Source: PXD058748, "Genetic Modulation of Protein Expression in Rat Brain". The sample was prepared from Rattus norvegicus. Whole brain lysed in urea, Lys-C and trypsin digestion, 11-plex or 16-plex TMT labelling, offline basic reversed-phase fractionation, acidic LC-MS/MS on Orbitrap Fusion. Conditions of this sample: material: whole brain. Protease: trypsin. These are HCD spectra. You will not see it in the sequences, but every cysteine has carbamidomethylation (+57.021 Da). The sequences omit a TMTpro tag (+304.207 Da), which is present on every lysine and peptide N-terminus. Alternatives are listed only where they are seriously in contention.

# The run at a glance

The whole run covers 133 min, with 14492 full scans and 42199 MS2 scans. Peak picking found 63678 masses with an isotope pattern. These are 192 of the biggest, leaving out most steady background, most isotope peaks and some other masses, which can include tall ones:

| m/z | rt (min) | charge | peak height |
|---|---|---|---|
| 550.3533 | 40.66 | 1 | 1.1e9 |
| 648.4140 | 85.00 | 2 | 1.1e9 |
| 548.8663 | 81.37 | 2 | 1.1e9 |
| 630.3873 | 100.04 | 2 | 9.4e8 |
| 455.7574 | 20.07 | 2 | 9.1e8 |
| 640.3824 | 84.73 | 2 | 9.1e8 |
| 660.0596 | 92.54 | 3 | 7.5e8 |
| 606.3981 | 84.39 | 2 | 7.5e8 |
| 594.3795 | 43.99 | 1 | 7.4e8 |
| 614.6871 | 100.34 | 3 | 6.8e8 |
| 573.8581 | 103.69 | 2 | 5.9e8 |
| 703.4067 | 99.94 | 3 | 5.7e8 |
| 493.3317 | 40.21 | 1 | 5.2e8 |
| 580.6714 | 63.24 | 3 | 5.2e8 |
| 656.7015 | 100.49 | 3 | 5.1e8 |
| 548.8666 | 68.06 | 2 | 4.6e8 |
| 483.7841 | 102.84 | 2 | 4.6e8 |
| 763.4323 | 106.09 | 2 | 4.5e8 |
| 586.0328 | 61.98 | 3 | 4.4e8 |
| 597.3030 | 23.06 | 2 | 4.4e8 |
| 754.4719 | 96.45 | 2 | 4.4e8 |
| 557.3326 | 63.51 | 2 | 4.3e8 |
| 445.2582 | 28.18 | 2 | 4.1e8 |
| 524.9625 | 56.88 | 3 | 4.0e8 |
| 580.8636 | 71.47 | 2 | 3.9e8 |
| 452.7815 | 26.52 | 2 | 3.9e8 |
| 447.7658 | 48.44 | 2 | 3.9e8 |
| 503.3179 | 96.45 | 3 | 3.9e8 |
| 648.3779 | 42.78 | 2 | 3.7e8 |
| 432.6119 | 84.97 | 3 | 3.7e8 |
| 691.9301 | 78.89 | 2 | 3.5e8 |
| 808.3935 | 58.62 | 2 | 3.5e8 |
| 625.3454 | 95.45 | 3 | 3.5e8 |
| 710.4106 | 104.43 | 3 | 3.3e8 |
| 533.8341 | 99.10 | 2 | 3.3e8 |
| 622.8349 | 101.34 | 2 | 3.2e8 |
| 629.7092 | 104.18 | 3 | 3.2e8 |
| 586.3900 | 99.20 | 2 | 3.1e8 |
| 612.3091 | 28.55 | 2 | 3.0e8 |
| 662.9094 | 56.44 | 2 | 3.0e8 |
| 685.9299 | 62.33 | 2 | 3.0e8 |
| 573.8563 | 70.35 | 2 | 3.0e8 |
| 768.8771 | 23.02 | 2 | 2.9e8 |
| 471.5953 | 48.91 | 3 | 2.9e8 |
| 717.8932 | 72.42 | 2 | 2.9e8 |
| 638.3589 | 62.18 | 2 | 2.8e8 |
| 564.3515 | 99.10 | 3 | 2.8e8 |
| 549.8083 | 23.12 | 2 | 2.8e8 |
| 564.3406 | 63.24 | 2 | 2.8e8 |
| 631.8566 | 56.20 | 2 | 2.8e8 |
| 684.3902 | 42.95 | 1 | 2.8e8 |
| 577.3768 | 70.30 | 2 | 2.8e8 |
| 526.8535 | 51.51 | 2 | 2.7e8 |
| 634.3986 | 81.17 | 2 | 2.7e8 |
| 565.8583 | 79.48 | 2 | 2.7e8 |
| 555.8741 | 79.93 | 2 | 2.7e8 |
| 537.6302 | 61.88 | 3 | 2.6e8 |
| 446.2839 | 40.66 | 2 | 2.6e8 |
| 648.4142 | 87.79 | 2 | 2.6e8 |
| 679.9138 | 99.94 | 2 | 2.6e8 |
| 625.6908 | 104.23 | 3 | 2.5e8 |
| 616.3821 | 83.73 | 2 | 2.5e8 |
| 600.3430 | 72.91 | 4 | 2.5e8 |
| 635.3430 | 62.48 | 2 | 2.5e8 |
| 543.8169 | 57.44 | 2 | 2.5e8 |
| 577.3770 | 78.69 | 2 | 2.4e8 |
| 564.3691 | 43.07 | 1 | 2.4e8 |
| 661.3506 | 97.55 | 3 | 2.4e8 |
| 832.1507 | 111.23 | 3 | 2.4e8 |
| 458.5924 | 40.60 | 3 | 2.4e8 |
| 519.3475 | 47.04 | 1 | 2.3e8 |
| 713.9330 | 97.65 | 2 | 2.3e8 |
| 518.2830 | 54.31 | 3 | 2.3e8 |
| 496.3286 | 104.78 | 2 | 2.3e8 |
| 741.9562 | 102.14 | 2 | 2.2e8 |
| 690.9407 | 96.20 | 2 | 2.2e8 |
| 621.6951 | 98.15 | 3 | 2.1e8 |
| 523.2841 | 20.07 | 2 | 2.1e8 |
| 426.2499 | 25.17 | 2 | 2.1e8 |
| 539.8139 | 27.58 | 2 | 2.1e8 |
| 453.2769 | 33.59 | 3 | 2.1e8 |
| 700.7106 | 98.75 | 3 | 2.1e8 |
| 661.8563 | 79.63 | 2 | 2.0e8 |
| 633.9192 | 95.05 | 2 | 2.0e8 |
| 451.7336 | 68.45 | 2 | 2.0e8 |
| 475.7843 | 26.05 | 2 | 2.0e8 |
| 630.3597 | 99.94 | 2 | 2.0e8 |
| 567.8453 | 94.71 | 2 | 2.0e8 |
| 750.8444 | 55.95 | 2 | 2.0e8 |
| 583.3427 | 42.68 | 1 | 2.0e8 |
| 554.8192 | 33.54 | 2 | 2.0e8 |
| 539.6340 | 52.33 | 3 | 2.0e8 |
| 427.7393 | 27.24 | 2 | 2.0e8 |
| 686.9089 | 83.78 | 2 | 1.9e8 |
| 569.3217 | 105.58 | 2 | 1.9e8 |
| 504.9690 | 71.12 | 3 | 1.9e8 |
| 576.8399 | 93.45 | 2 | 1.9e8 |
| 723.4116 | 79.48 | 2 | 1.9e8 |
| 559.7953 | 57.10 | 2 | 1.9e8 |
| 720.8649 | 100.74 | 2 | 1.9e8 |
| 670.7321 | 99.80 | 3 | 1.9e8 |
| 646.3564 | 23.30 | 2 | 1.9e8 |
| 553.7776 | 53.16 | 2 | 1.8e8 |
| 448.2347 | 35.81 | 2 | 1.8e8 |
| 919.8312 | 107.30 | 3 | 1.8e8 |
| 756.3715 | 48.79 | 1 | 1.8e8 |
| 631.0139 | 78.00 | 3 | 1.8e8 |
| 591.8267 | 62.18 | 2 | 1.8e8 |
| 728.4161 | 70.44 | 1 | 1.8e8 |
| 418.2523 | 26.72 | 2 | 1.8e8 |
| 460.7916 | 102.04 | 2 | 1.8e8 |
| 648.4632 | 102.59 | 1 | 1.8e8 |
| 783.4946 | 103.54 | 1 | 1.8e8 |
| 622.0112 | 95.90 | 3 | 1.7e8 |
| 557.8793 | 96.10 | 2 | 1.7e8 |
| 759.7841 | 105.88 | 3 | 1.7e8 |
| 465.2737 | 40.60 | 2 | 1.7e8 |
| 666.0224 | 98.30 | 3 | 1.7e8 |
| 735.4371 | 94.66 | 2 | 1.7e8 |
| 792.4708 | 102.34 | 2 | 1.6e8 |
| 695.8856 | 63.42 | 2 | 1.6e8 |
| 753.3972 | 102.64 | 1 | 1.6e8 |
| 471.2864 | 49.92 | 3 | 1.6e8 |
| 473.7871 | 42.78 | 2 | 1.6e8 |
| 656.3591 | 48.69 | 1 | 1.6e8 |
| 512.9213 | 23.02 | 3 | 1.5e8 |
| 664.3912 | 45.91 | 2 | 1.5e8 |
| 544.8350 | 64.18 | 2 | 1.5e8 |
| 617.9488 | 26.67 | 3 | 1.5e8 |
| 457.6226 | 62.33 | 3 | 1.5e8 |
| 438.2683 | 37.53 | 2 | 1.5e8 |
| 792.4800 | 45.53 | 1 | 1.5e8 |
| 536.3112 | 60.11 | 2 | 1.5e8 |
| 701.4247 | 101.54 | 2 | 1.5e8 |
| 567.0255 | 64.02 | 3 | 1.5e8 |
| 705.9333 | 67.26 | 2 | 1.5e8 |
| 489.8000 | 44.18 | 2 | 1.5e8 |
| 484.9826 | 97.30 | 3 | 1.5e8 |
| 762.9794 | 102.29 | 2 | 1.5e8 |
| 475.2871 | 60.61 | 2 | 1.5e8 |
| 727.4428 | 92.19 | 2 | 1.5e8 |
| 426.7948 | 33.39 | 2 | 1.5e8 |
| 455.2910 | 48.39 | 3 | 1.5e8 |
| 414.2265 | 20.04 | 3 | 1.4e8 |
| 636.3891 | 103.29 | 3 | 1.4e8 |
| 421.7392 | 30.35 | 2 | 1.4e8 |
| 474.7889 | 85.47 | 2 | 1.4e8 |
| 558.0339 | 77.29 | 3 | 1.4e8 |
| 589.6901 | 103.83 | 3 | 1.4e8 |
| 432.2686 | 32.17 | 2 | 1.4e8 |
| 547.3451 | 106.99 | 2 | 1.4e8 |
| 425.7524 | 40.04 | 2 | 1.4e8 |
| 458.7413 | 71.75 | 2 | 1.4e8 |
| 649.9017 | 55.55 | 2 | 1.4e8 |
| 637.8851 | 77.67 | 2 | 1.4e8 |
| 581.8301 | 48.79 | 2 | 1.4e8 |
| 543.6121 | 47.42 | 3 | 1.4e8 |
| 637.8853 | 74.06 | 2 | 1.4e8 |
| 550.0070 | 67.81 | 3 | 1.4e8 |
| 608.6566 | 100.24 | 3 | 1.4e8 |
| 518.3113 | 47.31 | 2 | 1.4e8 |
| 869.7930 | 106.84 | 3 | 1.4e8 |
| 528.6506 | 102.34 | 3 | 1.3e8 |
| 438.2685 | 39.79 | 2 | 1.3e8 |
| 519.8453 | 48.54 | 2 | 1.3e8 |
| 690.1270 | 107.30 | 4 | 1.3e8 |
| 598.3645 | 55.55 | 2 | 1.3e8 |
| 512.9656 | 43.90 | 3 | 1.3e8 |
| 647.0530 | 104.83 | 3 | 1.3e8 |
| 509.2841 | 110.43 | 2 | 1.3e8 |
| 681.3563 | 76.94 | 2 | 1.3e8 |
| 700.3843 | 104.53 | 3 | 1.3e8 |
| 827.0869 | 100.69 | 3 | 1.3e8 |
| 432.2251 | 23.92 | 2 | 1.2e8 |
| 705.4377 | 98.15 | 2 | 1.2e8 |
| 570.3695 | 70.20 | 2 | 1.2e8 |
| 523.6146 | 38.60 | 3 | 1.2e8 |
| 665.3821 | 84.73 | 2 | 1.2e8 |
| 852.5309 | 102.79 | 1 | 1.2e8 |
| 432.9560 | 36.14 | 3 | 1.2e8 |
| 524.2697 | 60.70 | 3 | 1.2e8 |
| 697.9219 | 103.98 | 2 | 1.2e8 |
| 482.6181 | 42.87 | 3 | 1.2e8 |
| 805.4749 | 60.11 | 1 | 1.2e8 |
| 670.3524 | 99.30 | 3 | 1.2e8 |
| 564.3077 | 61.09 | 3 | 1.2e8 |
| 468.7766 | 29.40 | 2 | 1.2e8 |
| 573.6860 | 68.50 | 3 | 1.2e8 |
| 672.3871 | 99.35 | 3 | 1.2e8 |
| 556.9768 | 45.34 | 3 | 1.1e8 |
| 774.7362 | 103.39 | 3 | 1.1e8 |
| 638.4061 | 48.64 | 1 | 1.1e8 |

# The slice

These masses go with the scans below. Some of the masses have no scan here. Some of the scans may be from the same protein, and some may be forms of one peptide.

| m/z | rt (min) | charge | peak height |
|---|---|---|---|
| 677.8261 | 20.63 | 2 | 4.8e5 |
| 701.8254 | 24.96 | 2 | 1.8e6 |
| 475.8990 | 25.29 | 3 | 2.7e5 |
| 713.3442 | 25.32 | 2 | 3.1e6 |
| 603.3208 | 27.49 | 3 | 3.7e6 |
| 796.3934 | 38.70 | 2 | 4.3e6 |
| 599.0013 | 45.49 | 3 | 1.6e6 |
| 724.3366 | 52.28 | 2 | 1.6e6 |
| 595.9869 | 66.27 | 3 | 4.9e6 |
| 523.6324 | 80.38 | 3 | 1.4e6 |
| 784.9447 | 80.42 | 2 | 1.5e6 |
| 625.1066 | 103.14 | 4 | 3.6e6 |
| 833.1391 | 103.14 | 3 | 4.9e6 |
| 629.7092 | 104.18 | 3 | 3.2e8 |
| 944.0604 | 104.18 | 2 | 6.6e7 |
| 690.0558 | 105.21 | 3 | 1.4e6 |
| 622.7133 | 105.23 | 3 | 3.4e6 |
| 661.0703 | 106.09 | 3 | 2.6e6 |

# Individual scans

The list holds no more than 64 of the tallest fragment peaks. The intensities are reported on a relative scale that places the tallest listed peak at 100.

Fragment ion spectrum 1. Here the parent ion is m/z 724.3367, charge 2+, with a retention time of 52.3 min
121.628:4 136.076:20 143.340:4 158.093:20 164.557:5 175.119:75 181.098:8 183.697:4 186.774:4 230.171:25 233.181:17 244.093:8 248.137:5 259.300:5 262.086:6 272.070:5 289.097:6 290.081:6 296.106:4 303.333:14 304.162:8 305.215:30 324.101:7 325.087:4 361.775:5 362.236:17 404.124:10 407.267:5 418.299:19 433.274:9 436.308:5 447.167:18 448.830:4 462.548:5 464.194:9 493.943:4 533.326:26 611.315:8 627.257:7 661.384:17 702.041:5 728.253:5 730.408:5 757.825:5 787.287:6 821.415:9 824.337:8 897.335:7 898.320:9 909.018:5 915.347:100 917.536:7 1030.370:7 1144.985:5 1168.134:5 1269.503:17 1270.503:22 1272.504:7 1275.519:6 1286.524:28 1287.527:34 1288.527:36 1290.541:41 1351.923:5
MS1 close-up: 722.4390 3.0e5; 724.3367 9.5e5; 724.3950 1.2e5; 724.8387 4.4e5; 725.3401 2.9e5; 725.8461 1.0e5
Candidate sequences:
1. LDQCYCER (confidence 0.99)
Protein: Protein kinase C-binding protein NELL2 (Nell2, Q62918)
Peak annotations:
  915.35 y(6)
  175.12 y(1)
  305.22 tag ion
  533.33 b(2)
  158.09 y(1)-NH3
  136.08 Imm-Y
  418.30 b(1)
  447.17 y(3)-NH3
  661.38 b(3)
  404.12 int DQC
  464.19 y(3)
  898.32 y(6)-NH3
  821.42 b(4)
  244.09 int DQ
  304.16 y(2)
  897.34 y(6)-H2O
  1030.37 y(7)
  324.10 int CY
  627.26 y(4)
  290.08 int CE
  262.09 int CE-CO
  289.10 int QC
  787.29 y(5)
  272.07 int CE-H2O
  296.11 int CY-CO

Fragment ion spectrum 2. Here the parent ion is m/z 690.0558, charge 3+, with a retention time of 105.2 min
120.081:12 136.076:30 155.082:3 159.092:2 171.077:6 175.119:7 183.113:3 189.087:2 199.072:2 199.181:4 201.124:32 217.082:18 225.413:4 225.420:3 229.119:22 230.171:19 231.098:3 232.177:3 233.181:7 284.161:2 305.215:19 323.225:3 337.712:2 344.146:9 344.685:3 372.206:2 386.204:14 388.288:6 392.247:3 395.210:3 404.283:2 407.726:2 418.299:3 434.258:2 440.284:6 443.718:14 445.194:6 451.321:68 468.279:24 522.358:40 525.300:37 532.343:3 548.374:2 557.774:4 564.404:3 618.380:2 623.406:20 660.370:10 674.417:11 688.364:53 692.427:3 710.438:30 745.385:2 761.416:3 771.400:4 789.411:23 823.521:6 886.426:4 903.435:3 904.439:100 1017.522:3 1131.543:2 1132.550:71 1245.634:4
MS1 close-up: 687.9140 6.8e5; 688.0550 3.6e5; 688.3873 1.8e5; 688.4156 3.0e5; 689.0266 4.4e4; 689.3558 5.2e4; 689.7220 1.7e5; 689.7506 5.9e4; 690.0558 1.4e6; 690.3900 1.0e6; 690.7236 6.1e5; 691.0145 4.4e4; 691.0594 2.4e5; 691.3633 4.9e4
Candidate sequences:
1. YGYTDIDLLSTAK (confidence 0.99)
Protein: TGF-beta activated kinase 1/MAP3K7 binding protein 1 (Tab1, A0A0U1RRU5)
Peak annotations:
  904.44 b(5)
  1132.55 b(7)
  451.32 y(1)
  688.36 b(3)
  522.36 y(2)
  525.30 b(2)
  201.12 int LS
  136.08 Imm-Y
  710.44 y(4)
  468.28 b(1)
  789.41 b(4)
  229.12 int DI
  623.41 y(3)
  305.22 tag ion
  217.08 int TD
  660.37 a(3)
  344.15 int DID
  445.19 int TDID
  823.52 y(5)
  440.28 a(1)
  171.08 int ST-H2O
  1245.63 b(8)
  771.40 b(4)-H2O
  886.43 b(5)-H2O
  761.42 a(4)
  1017.52 b(6)
  692.43 y(4)-H2O
  183.11 int LS-H2O
  189.09 int ST
  199.07 int TD-H2O

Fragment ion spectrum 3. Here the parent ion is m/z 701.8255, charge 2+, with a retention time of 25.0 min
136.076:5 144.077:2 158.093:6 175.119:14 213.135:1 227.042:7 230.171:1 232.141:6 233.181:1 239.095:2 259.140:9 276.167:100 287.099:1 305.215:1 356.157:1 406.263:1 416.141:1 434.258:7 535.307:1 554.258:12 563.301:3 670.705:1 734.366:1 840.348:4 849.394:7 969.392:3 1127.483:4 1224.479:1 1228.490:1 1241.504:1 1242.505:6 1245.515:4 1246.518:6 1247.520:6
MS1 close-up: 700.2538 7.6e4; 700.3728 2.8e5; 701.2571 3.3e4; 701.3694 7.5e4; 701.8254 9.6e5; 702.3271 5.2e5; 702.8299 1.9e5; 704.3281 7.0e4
Candidate sequences:
1. EEGNDYDTR (confidence 0.99)
Protein: YTH domain-containing protein 1 (Ythdc1, Q9QY02)
Peak annotations:
  276.17 y(2)
  175.12 y(1)
  554.26 y(4)
  259.14 y(2)-NH3
  849.39 b(5)
  434.26 b(1)
  158.09 y(1)-NH3
  136.08 Imm-Y
  840.35 y(7)
  1127.48 b(7)
  969.39 y(8)
  563.30 b(2)
  406.26 a(1)
  416.14 int EGND
  287.10 int GND
  535.31 a(2)
  734.37 b(4)
  305.22 tag ion

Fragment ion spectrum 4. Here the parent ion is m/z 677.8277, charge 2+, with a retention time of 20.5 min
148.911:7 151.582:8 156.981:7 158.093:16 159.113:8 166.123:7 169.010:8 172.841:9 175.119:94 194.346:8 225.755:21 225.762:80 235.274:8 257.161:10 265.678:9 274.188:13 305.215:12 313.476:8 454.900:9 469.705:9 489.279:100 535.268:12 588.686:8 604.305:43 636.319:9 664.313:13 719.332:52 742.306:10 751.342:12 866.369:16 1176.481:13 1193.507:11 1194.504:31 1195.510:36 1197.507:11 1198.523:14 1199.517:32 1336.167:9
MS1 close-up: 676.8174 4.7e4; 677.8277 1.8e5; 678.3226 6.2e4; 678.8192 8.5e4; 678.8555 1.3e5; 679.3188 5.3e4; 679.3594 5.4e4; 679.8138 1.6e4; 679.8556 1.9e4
Candidate sequences:
1. SEDDDQSVR (confidence 0.75)
Protein: Neuronal acetylcholine receptor subunit beta-2 (Chrnb2, P12390), if the peptide is right
Peak annotations:
  489.28 y(4)
  175.12 y(1)
  719.33 y(6)
  604.31 y(5)
  158.09 y(1)-NH3
  866.37 b(5)
  274.19 y(2)
  305.22 tag ion
  751.34 b(4)
  257.16 y(2)-NH3
  636.32 b(3)

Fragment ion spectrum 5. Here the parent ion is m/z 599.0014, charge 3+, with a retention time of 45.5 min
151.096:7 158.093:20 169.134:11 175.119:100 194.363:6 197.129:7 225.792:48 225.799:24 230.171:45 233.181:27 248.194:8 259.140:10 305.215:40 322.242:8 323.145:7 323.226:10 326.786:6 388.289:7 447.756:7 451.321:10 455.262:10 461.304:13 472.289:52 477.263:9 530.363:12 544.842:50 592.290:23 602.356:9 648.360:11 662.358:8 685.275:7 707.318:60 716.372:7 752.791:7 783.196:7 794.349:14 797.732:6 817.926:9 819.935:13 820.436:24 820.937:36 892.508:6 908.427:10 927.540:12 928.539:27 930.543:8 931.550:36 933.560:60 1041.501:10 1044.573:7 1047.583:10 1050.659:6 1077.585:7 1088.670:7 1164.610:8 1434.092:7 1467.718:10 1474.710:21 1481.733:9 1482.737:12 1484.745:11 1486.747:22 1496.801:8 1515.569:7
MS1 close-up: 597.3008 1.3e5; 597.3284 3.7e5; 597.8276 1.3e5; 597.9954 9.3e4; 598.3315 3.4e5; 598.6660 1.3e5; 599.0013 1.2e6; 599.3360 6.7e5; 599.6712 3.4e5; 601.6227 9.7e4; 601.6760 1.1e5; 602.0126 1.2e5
Candidate sequences:
1. GDDDSPKPVTR (confidence 0.99)
Protein: GPALPP motifs-containing protein 1 (Gpalpp1, Q4V893)
Peak annotations:
  175.12 y(1)
  707.32 b(4)
  472.29 y(4)
  544.84 y(7)^2
  305.22 tag ion
  592.29 b(3)
  158.09 y(1)-NH3
  794.35 b(5)
  259.14 y(2)-NH3
  455.26 y(4)-NH3
  602.36 y(8)^2
  477.26 b(2)
  662.36 b(7)^2
  1088.67 y(7)

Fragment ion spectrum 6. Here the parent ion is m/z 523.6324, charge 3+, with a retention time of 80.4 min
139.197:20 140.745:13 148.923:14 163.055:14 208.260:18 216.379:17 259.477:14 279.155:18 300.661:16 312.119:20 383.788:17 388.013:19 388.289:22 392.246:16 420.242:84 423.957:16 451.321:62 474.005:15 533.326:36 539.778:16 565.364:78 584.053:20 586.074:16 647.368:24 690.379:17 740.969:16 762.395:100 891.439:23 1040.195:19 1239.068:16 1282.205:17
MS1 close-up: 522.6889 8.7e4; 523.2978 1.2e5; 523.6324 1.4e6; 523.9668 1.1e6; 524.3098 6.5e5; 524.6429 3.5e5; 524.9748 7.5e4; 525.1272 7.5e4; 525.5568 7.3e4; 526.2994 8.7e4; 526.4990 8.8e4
Candidate sequences:
1. DLNDEINK (confidence 0.99)
Protein: RAB43, member RAS oncogene family (Isy1, A0A8I5ZL45)
Peak annotations:
  762.40 b(4)
  420.24 b(1)
  565.36 y(2)
  451.32 y(1)
  533.33 b(2)
  647.37 b(3)
  891.44 b(5)
  392.25 a(1)

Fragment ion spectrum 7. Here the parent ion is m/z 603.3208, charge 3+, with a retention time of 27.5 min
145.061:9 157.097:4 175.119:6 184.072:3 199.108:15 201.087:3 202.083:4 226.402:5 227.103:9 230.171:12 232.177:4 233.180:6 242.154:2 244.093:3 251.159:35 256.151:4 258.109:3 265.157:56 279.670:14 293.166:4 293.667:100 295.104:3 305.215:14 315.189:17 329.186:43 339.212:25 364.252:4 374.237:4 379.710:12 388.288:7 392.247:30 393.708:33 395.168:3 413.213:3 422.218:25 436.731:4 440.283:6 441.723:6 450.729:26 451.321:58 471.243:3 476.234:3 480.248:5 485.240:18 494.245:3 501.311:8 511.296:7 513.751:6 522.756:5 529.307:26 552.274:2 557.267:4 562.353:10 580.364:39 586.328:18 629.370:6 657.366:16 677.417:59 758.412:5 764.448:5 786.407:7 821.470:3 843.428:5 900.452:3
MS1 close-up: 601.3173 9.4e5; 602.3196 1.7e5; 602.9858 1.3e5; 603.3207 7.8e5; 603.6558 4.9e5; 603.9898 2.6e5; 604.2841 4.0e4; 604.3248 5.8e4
Candidate sequences:
1. SHGAEGGSGSPEK (confidence 0.99)
Protein: Ubiquitin carboxyl-terminal hydrolase MINDY-1 (Mindy1, Q5BJQ2)
Peak annotations:
  293.67 b(3)^2
  677.42 y(3)
  451.32 y(1)
  265.16 b(2)^2
  329.19 b(4)^2
  580.36 y(2)
  393.71 b(5)^2
  392.25 b(1)
  529.31 b(2)
  450.73 b(7)^2
  339.21 y(3)^2
  422.22 b(6)^2
  485.24 b(8)-H2O^2
  586.33 b(3)
  657.37 b(4)
  199.11 int PE-CO
  305.22 tag ion
  562.35 y(2)-H2O
  227.10 int PE
  145.06 int GS
  501.31 a(2)
  786.41 b(5)
  511.30 b(2)-H2O
  513.75 b(9)-H2O^2
  441.72 b(7)-H2O^2
  629.37 a(4)
  522.76 b(9)^2
  843.43 b(6)
  758.41 a(5)
  764.45 y(4)
  256.15 b(2)-H2O^2
  557.27 b(10)-H2O^2
  202.08 int GGS
  364.25 a(1)
  201.09 int AE
  821.47 y(5)
  413.21 b(6)-H2O^2
  244.09 int EGG
  900.45 b(7)
  494.25 b(8)^2
  258.11 int GAE
  184.07 int GGS-H2O
  395.17 int HGAE

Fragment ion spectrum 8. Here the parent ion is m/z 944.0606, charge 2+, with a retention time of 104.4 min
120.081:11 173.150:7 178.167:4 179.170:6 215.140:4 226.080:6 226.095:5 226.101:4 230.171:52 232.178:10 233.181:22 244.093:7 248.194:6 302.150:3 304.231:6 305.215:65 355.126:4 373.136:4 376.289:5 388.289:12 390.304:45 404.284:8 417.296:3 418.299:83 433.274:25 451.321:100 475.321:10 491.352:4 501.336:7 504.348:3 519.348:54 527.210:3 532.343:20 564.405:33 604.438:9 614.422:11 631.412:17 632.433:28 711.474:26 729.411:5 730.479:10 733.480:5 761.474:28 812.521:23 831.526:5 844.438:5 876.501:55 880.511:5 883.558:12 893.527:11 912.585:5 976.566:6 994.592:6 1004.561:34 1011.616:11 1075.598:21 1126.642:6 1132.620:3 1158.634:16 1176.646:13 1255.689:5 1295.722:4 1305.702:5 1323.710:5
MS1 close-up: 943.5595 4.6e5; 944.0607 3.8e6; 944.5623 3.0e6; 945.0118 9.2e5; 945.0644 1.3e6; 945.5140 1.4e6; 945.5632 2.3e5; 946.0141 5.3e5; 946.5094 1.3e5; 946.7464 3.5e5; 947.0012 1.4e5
Candidate sequences:
1. LTLEDQATFIK (confidence 0.99)
Protein: Dystroglycan 1 (Dag1, F1M8K0)
Peak annotations:
  451.32 y(1)
  418.30 b(1)
  305.22 tag ion
  876.50 b(5)
  519.35 b(2)
  390.30 a(1)
  1004.56 b(6)
  564.41 y(2)
  632.43 b(3)
  761.47 b(4)
  711.47 y(3)
  433.27 y(5)-H2O^2
  812.52 y(4)
  1075.60 b(7)
  1158.63 b(8)-H2O
  1176.65 b(8)
  883.56 y(5)
  120.08 Imm-F
  614.42 b(3)-H2O
  1011.62 y(6)
  604.44 a(3)
  501.34 b(2)-H2O
  244.09 int DQ
  994.59 y(6)-NH3
  1126.64 y(7)
  976.57 a(6)
  733.48 a(4)
  1323.71 b(9)
  1305.70 b(9)-H2O
  1255.69 y(8)
  373.14 int EDQ
  1295.72 a(9)
  215.14 int TL
  355.13 int EDQ-H2O
  491.35 a(2)

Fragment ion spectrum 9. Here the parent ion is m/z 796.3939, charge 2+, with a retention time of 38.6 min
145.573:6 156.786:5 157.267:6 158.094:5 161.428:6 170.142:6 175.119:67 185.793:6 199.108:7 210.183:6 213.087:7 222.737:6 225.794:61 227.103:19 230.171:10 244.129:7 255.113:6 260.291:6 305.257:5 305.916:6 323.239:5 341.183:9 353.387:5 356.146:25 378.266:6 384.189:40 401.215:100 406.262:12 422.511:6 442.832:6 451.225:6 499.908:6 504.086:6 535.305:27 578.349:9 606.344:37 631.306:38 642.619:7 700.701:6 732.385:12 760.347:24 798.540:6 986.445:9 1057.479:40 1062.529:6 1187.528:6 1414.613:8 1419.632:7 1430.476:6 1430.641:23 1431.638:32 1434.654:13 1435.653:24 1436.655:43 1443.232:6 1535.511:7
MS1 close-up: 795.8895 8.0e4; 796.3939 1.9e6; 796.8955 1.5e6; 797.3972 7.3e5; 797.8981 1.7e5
Candidate sequences:
1. TEAPEETEPER (confidence 0.99)
Protein: Bcl-2-like protein 1 (Bcl2l1, P53563)
Peak annotations:
  401.22 y(3)
  175.12 y(1)
  1057.48 y(9)
  384.19 y(3)-NH3
  631.31 y(5)
  606.34 b(3)
  535.31 b(2)
  356.15 int PEE
  760.35 y(6)
  227.10 int PE
  406.26 b(1)
  578.35 a(3)
  986.45 y(8)
  199.11 int PE-CO
  1062.53 b(7)
  378.27 a(1)
  158.09 y(1)-NH3

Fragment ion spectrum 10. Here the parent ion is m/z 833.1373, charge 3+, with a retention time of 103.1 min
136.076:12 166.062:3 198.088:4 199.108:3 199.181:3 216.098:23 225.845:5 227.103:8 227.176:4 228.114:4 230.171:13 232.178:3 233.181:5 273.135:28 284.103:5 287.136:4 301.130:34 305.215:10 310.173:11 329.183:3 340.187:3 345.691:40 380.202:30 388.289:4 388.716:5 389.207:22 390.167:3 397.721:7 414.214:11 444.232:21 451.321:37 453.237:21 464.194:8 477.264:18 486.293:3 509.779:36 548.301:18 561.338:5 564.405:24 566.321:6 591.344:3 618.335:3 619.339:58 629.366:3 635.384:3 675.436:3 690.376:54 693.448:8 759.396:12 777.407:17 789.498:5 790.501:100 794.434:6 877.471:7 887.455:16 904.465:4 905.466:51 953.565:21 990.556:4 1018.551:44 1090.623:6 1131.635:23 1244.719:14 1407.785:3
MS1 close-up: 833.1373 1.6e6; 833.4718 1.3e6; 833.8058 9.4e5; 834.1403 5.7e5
Candidate sequences:
1. GDAAASQLILYHYPELK (confidence 0.99)
Protein: ATP synthase mitochondrial F1 complex assembly factor 1 (Predicted), isoform CRA_a (Atpaf1, A6JZ48)
Peak annotations:
  790.50 y(4)
  619.34 b(4)
  690.38 b(5)
  905.47 b(7)
  1018.55 b(8)
  451.32 y(1)
  301.13 int YH
  273.14 int YH-CO
  564.41 y(2)
  216.10 int SQ
  1131.64 b(9)
  953.57 y(5)
  477.26 b(2)
  548.30 b(3)
  777.41 b(6)
  887.46 b(7)-H2O
  1244.72 b(10)
  759.40 b(6)-H2O
  136.08 Imm-Y
  414.21 int LYH
  305.22 tag ion
  464.19 int YHY
  693.45 y(3)
  227.10 int PE
  877.47 a(7)
  1090.62 y(6)
  227.18 int LI
  287.14 int ASQ
  990.56 a(8)
  198.09 int SQ-H2O
  340.19 int PEL
  675.44 y(3)-H2O
  591.34 a(4)
  329.18 int SQL
  199.18 int LI-CO
  1407.79 b(11)
  199.11 int PE-CO
  390.17 int YPE

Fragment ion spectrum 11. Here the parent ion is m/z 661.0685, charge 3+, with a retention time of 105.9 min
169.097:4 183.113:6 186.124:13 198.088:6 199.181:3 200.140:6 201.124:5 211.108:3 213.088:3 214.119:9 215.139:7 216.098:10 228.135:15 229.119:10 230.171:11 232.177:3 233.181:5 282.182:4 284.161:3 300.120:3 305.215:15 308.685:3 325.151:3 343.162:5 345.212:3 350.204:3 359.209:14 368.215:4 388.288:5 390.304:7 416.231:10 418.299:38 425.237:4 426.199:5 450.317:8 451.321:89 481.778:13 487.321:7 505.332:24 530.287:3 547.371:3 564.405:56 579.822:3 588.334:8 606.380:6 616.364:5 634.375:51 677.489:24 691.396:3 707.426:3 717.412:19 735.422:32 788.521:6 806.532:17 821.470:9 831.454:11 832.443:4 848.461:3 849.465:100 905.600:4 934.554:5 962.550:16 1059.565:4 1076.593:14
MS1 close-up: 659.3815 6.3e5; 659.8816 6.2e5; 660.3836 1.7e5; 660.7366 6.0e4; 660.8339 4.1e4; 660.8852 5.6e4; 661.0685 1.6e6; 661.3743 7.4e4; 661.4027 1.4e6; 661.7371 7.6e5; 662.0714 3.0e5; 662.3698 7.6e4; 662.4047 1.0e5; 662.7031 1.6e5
Candidate sequences:
1. LSETNLNVELLK (confidence 0.99)
Protein: N-terminal kinase-like protein (Scyl1, Q5M9F8)
Peak annotations:
  849.47 b(5)
  451.32 y(1)
  564.41 y(2)
  634.38 b(3)
  418.30 b(1)
  735.42 b(4)
  677.49 y(3)
  505.33 b(2)
  717.41 b(4)-H2O
  806.53 y(4)
  962.55 b(6)
  228.14 int NL
  305.22 tag ion
  1076.59 b(7)
  186.12 int NV-CO
  831.45 b(5)-H2O
  229.12 int VE
  216.10 int TN
  821.47 a(5)
  214.12 int NV
  390.30 a(1)
  487.32 b(2)-H2O
  198.09 int TN-H2O
  606.38 a(3)
  200.14 int NL-CO
  788.52 y(4)-H2O
  616.36 b(3)-H2O
  201.12 int VE-CO
  343.16 int NVE
  934.55 a(6)
  1059.57 b(7)-NH3
  905.60 y(5)
  832.44 b(5)-NH3
  707.43 a(4)
  325.15 int NVE-H2O
  211.11 int VE-H2O

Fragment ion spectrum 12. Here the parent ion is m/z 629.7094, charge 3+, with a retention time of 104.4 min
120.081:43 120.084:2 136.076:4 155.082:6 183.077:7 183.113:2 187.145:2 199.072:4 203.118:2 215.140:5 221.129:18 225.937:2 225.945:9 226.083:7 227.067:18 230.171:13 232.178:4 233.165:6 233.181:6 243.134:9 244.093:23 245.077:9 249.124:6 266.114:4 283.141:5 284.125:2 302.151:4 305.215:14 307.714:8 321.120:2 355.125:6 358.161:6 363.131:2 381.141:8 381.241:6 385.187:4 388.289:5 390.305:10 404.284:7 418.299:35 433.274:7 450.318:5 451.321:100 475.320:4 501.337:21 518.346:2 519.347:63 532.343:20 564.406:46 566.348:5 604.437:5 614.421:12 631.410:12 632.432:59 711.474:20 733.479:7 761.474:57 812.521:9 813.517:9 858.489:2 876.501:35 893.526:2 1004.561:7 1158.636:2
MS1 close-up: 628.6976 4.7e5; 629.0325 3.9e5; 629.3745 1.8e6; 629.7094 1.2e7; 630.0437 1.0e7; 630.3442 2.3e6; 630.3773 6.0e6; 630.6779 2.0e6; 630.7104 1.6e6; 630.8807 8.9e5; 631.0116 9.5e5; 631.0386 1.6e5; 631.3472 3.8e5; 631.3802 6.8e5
The same neutral mass as scan 8, in a different charge state and at about the same time. Recurring here: that scan's b(3), b(4), b(5), b(6), y(1), y(2), y(3) and y(4).
Candidate sequences:
1. LTLEDQATFIK (confidence 0.99)
Protein: Dystroglycan 1 (Dag1, F1M8K0)
Peak annotations:
  451.32 y(1)
  519.35 b(2)
  632.43 b(3)
  761.47 b(4)
  564.41 y(2)
  120.08 Imm-F
  876.50 b(5)
  418.30 b(1)
  244.09 int DQ
  501.34 b(2)-H2O
  711.47 y(3)
  221.13 int TF-CO
  227.07 int ED-H2O
  305.22 tag ion
  614.42 b(3)-H2O
  390.31 a(1)
  245.08 int ED
  812.52 y(4)
  243.13 int LE
  1004.56 b(6)
  733.48 a(4)
  433.27 y(5)-H2O^2
  249.12 int TF
  358.16 int LED
  604.44 a(3)
  215.14 int TL
  187.15 int TL-CO
  858.49 b(5)-H2O
  1158.64 b(8)-H2O

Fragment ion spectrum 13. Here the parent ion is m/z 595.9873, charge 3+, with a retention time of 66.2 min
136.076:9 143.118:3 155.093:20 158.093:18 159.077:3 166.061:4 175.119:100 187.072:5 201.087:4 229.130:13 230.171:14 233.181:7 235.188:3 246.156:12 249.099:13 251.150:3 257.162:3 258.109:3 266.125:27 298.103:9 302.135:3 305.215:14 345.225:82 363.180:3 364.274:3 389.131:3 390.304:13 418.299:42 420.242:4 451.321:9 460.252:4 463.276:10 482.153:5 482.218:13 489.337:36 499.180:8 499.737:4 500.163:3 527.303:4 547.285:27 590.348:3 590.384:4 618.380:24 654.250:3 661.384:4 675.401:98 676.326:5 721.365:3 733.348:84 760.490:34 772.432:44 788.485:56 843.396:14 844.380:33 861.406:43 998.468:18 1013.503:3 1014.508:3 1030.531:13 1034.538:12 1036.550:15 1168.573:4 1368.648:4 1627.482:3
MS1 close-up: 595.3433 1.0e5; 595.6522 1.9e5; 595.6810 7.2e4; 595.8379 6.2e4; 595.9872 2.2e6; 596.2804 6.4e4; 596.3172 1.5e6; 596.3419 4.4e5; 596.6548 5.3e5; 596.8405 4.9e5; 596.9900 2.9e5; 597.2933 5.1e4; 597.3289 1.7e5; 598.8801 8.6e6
Candidate sequences:
1. LAEGLHQGESDVAR (confidence 0.99)
Protein: MMS19 nucleotide excision repair protein (Mms19, M0R6T4)
Peak annotations:
  175.12 y(1)
  675.40 b(4)
  733.35 y(7)
  345.23 y(3)
  788.49 b(5)
  861.41 y(8)
  418.30 b(1)
  489.34 b(2)
  760.49 a(5)
  844.38 y(8)-NH3
  266.13 int HQ
  547.29 y(5)
  618.38 b(3)
  998.47 y(9)
  158.09 y(1)-NH3
  843.40 y(8)-H2O
  305.22 tag ion
  229.13 y(2)-NH3
  390.30 a(1)
  246.16 y(2)
  463.28 b(6)^2
  187.07 int EG
  676.33 y(6)
  1368.65 y(13)
  460.25 y(4)
  590.38 a(3)
  201.09 int AE
  499.74 y(9)^2
  1168.57 y(11)
  527.30 b(7)^2
  258.11 int AEG
  389.13 int GESD
  302.14 int SDV
  159.08 int EG-CO
  721.37 b(11)^2
  251.15 int LH

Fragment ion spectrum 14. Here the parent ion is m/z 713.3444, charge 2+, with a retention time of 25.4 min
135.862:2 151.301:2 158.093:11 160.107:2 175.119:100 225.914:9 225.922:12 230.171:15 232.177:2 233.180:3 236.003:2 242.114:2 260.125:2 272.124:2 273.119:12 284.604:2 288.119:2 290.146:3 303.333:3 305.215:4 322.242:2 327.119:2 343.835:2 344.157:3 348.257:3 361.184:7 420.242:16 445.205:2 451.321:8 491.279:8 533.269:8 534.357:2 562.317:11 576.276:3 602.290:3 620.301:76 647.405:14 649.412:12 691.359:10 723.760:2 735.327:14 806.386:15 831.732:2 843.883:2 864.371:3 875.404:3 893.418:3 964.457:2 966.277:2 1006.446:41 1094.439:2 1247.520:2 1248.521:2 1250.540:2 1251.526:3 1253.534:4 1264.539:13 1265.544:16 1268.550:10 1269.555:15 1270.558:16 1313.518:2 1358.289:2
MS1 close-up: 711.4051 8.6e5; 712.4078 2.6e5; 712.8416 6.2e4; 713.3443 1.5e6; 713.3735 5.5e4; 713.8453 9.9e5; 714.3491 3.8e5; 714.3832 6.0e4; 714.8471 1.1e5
Candidate sequences:
1. DAAEDSATADR (confidence 0.99)
Protein: N-terminal kinase-like protein (Scyl1, Q5M9F8)
Peak annotations:
  175.12 y(1)
  620.30 y(6)
  1006.45 y(10)
  420.24 b(1)
  806.39 b(5)
  735.33 y(7)
  273.12 y(2)-NH3
  158.09 y(1)-NH3
  562.32 b(3)
  691.36 b(4)
  533.27 y(5)
  491.28 b(2)
  361.18 y(3)
  305.22 tag ion
  344.16 y(3)-NH3
  893.42 b(6)
  290.15 y(2)
  864.37 y(8)
  875.40 b(6)-H2O
  602.29 y(6)-H2O
  445.21 y(4)-NH3
  964.46 b(7)
  288.12 int TAD
  242.11 int SAT-H2O
  272.12 int AAE
  260.13 int SAT

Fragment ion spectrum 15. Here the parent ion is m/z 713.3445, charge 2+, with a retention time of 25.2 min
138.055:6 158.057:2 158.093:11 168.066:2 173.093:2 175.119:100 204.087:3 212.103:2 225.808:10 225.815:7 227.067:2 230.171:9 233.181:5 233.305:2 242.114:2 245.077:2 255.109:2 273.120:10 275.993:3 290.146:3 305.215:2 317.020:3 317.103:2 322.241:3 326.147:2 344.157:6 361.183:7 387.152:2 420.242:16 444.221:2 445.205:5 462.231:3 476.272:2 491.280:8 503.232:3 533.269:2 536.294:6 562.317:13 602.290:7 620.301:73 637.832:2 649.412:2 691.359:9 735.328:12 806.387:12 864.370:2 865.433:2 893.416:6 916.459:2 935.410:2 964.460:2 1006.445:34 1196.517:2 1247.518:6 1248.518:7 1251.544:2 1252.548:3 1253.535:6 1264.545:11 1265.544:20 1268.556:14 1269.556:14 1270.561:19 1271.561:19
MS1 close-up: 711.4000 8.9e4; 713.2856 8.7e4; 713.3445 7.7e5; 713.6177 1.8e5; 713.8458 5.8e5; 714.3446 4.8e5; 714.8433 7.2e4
The same precursor as scan 14 and at about the same time. Shared peaks include scan 14's y(1), y(2), y(3), y(5), y(6), y(7), y(8) and y(10).
Candidate sequences:
1. DAAEDSATADR (confidence 0.99)
Protein: N-terminal kinase-like protein (Scyl1, Q5M9F8)
Peak annotations:
  175.12 y(1)
  620.30 y(6)
  1006.45 y(10)
  420.24 b(1)
  562.32 b(3)
  806.39 b(5)
  735.33 y(7)
  158.09 y(1)-NH3
  273.12 y(2)-NH3
  691.36 b(4)
  491.28 b(2)
  361.18 y(3)
  602.29 y(6)-H2O
  893.42 b(6)
  344.16 y(3)-NH3
  445.21 y(4)-NH3
  290.15 y(2)
  462.23 y(4)
  935.41 y(9)
  533.27 y(5)
  864.37 y(8)
  305.22 tag ion
  444.22 y(4)-H2O
  173.09 int AT
  964.46 b(7)
  245.08 int ED
  227.07 int ED-H2O
  387.15 int AAED

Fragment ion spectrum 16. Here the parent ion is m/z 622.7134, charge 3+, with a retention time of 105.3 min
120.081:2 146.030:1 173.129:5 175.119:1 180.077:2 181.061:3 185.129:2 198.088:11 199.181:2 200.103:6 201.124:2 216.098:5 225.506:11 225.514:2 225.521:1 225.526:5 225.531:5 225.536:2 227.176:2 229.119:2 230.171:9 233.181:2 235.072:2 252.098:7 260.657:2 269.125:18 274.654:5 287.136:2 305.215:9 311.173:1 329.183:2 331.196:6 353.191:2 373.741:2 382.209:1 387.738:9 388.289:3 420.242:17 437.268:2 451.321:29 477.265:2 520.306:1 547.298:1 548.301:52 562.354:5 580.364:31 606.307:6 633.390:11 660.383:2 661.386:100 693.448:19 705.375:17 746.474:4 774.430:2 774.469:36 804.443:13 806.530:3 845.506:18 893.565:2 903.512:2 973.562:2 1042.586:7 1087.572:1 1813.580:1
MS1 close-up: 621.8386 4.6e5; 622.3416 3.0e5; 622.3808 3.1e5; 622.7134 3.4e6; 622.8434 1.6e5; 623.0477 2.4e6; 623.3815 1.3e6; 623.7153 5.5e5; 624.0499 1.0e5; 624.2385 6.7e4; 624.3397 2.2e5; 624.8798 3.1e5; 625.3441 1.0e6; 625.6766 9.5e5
Candidate sequences:
1. DQLIAQSLLEK (confidence 0.99)
Protein: Rho/Rac guanine nucleotide exchange factor 18 (Arhgef18, A0A8I5ZLL3)
Peak annotations:
  661.39 b(3)
  548.30 b(2)
  774.47 b(4)
  580.36 y(2)
  451.32 y(1)
  693.45 y(3)
  269.13 int AQS-H2O
  845.51 b(5)
  420.24 b(1)
  633.39 a(3)
  198.09 int QS-H2O
  305.22 tag ion
  1042.59 b(7)-H2O
  200.10 int AQ
  562.35 y(2)-H2O
  173.13 int SL-CO
  216.10 int QS
  746.47 a(4)
  806.53 y(4)
  201.12 int SL
  973.56 b(6)
  199.18 int LI-CO
  893.57 y(5)
  287.14 int AQS
  227.18 int LI
  329.18 int QSL
  185.13 int IA
  520.31 a(2)
  311.17 int QSL-H2O

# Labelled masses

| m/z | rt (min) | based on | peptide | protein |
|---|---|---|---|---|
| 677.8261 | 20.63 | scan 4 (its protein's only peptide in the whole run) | SEDDDQSVR (uncertain) | Chrnb2, if the peptide is right (rests on one peptide) |
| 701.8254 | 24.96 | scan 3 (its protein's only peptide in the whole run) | EEGNDYDTR | Ythdc1 (rests on one peptide) |
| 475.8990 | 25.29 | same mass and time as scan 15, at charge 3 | DAAEDSATADR | Scyl1 |
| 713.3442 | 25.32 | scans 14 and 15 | DAAEDSATADR | Scyl1 |
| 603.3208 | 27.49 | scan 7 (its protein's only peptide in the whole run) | SHGAEGGSGSPEK | Mindy1 (rests on one peptide) |
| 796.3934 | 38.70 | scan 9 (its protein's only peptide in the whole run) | TEAPEETEPER | Bcl2l1 (rests on one peptide) |
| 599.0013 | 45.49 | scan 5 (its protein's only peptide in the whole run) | GDDDSPKPVTR | Gpalpp1 (rests on one peptide) |
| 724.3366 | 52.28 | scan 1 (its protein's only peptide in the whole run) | LDQCYCER | Nell2 (rests on one peptide) |
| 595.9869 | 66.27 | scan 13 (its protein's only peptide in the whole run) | LAEGLHQGESDVAR | Mms19 (rests on one peptide) |
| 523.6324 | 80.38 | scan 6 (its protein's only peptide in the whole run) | DLNDEINK | Isy1 (rests on one peptide) |
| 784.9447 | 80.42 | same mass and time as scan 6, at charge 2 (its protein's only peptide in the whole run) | DLNDEINK | Isy1 (rests on one peptide) |
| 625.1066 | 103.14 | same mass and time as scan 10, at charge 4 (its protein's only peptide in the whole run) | GDAAASQLILYHYPELK | Atpaf1 (rests on one peptide) |
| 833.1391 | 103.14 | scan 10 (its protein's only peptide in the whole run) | GDAAASQLILYHYPELK | Atpaf1 (rests on one peptide) |
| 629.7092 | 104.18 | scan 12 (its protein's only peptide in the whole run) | LTLEDQATFIK | Dag1 (rests on one peptide) |
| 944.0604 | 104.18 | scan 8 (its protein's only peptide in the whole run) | LTLEDQATFIK | Dag1 (rests on one peptide) |
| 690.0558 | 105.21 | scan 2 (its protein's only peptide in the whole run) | YGYTDIDLLSTAK | Tab1 (rests on one peptide) |
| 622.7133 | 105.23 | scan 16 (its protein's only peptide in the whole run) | DQLIAQSLLEK | Arhgef18 (rests on one peptide) |
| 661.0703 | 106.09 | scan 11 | LSETNLNVELLK | Scyl1 |

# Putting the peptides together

- Scans 11, 14 and 15: 2 peptides of N-terminal kinase-like protein (Scyl1, Q5M9F8). These scans cover residues 419-430 and 633-643 of its 807 residues.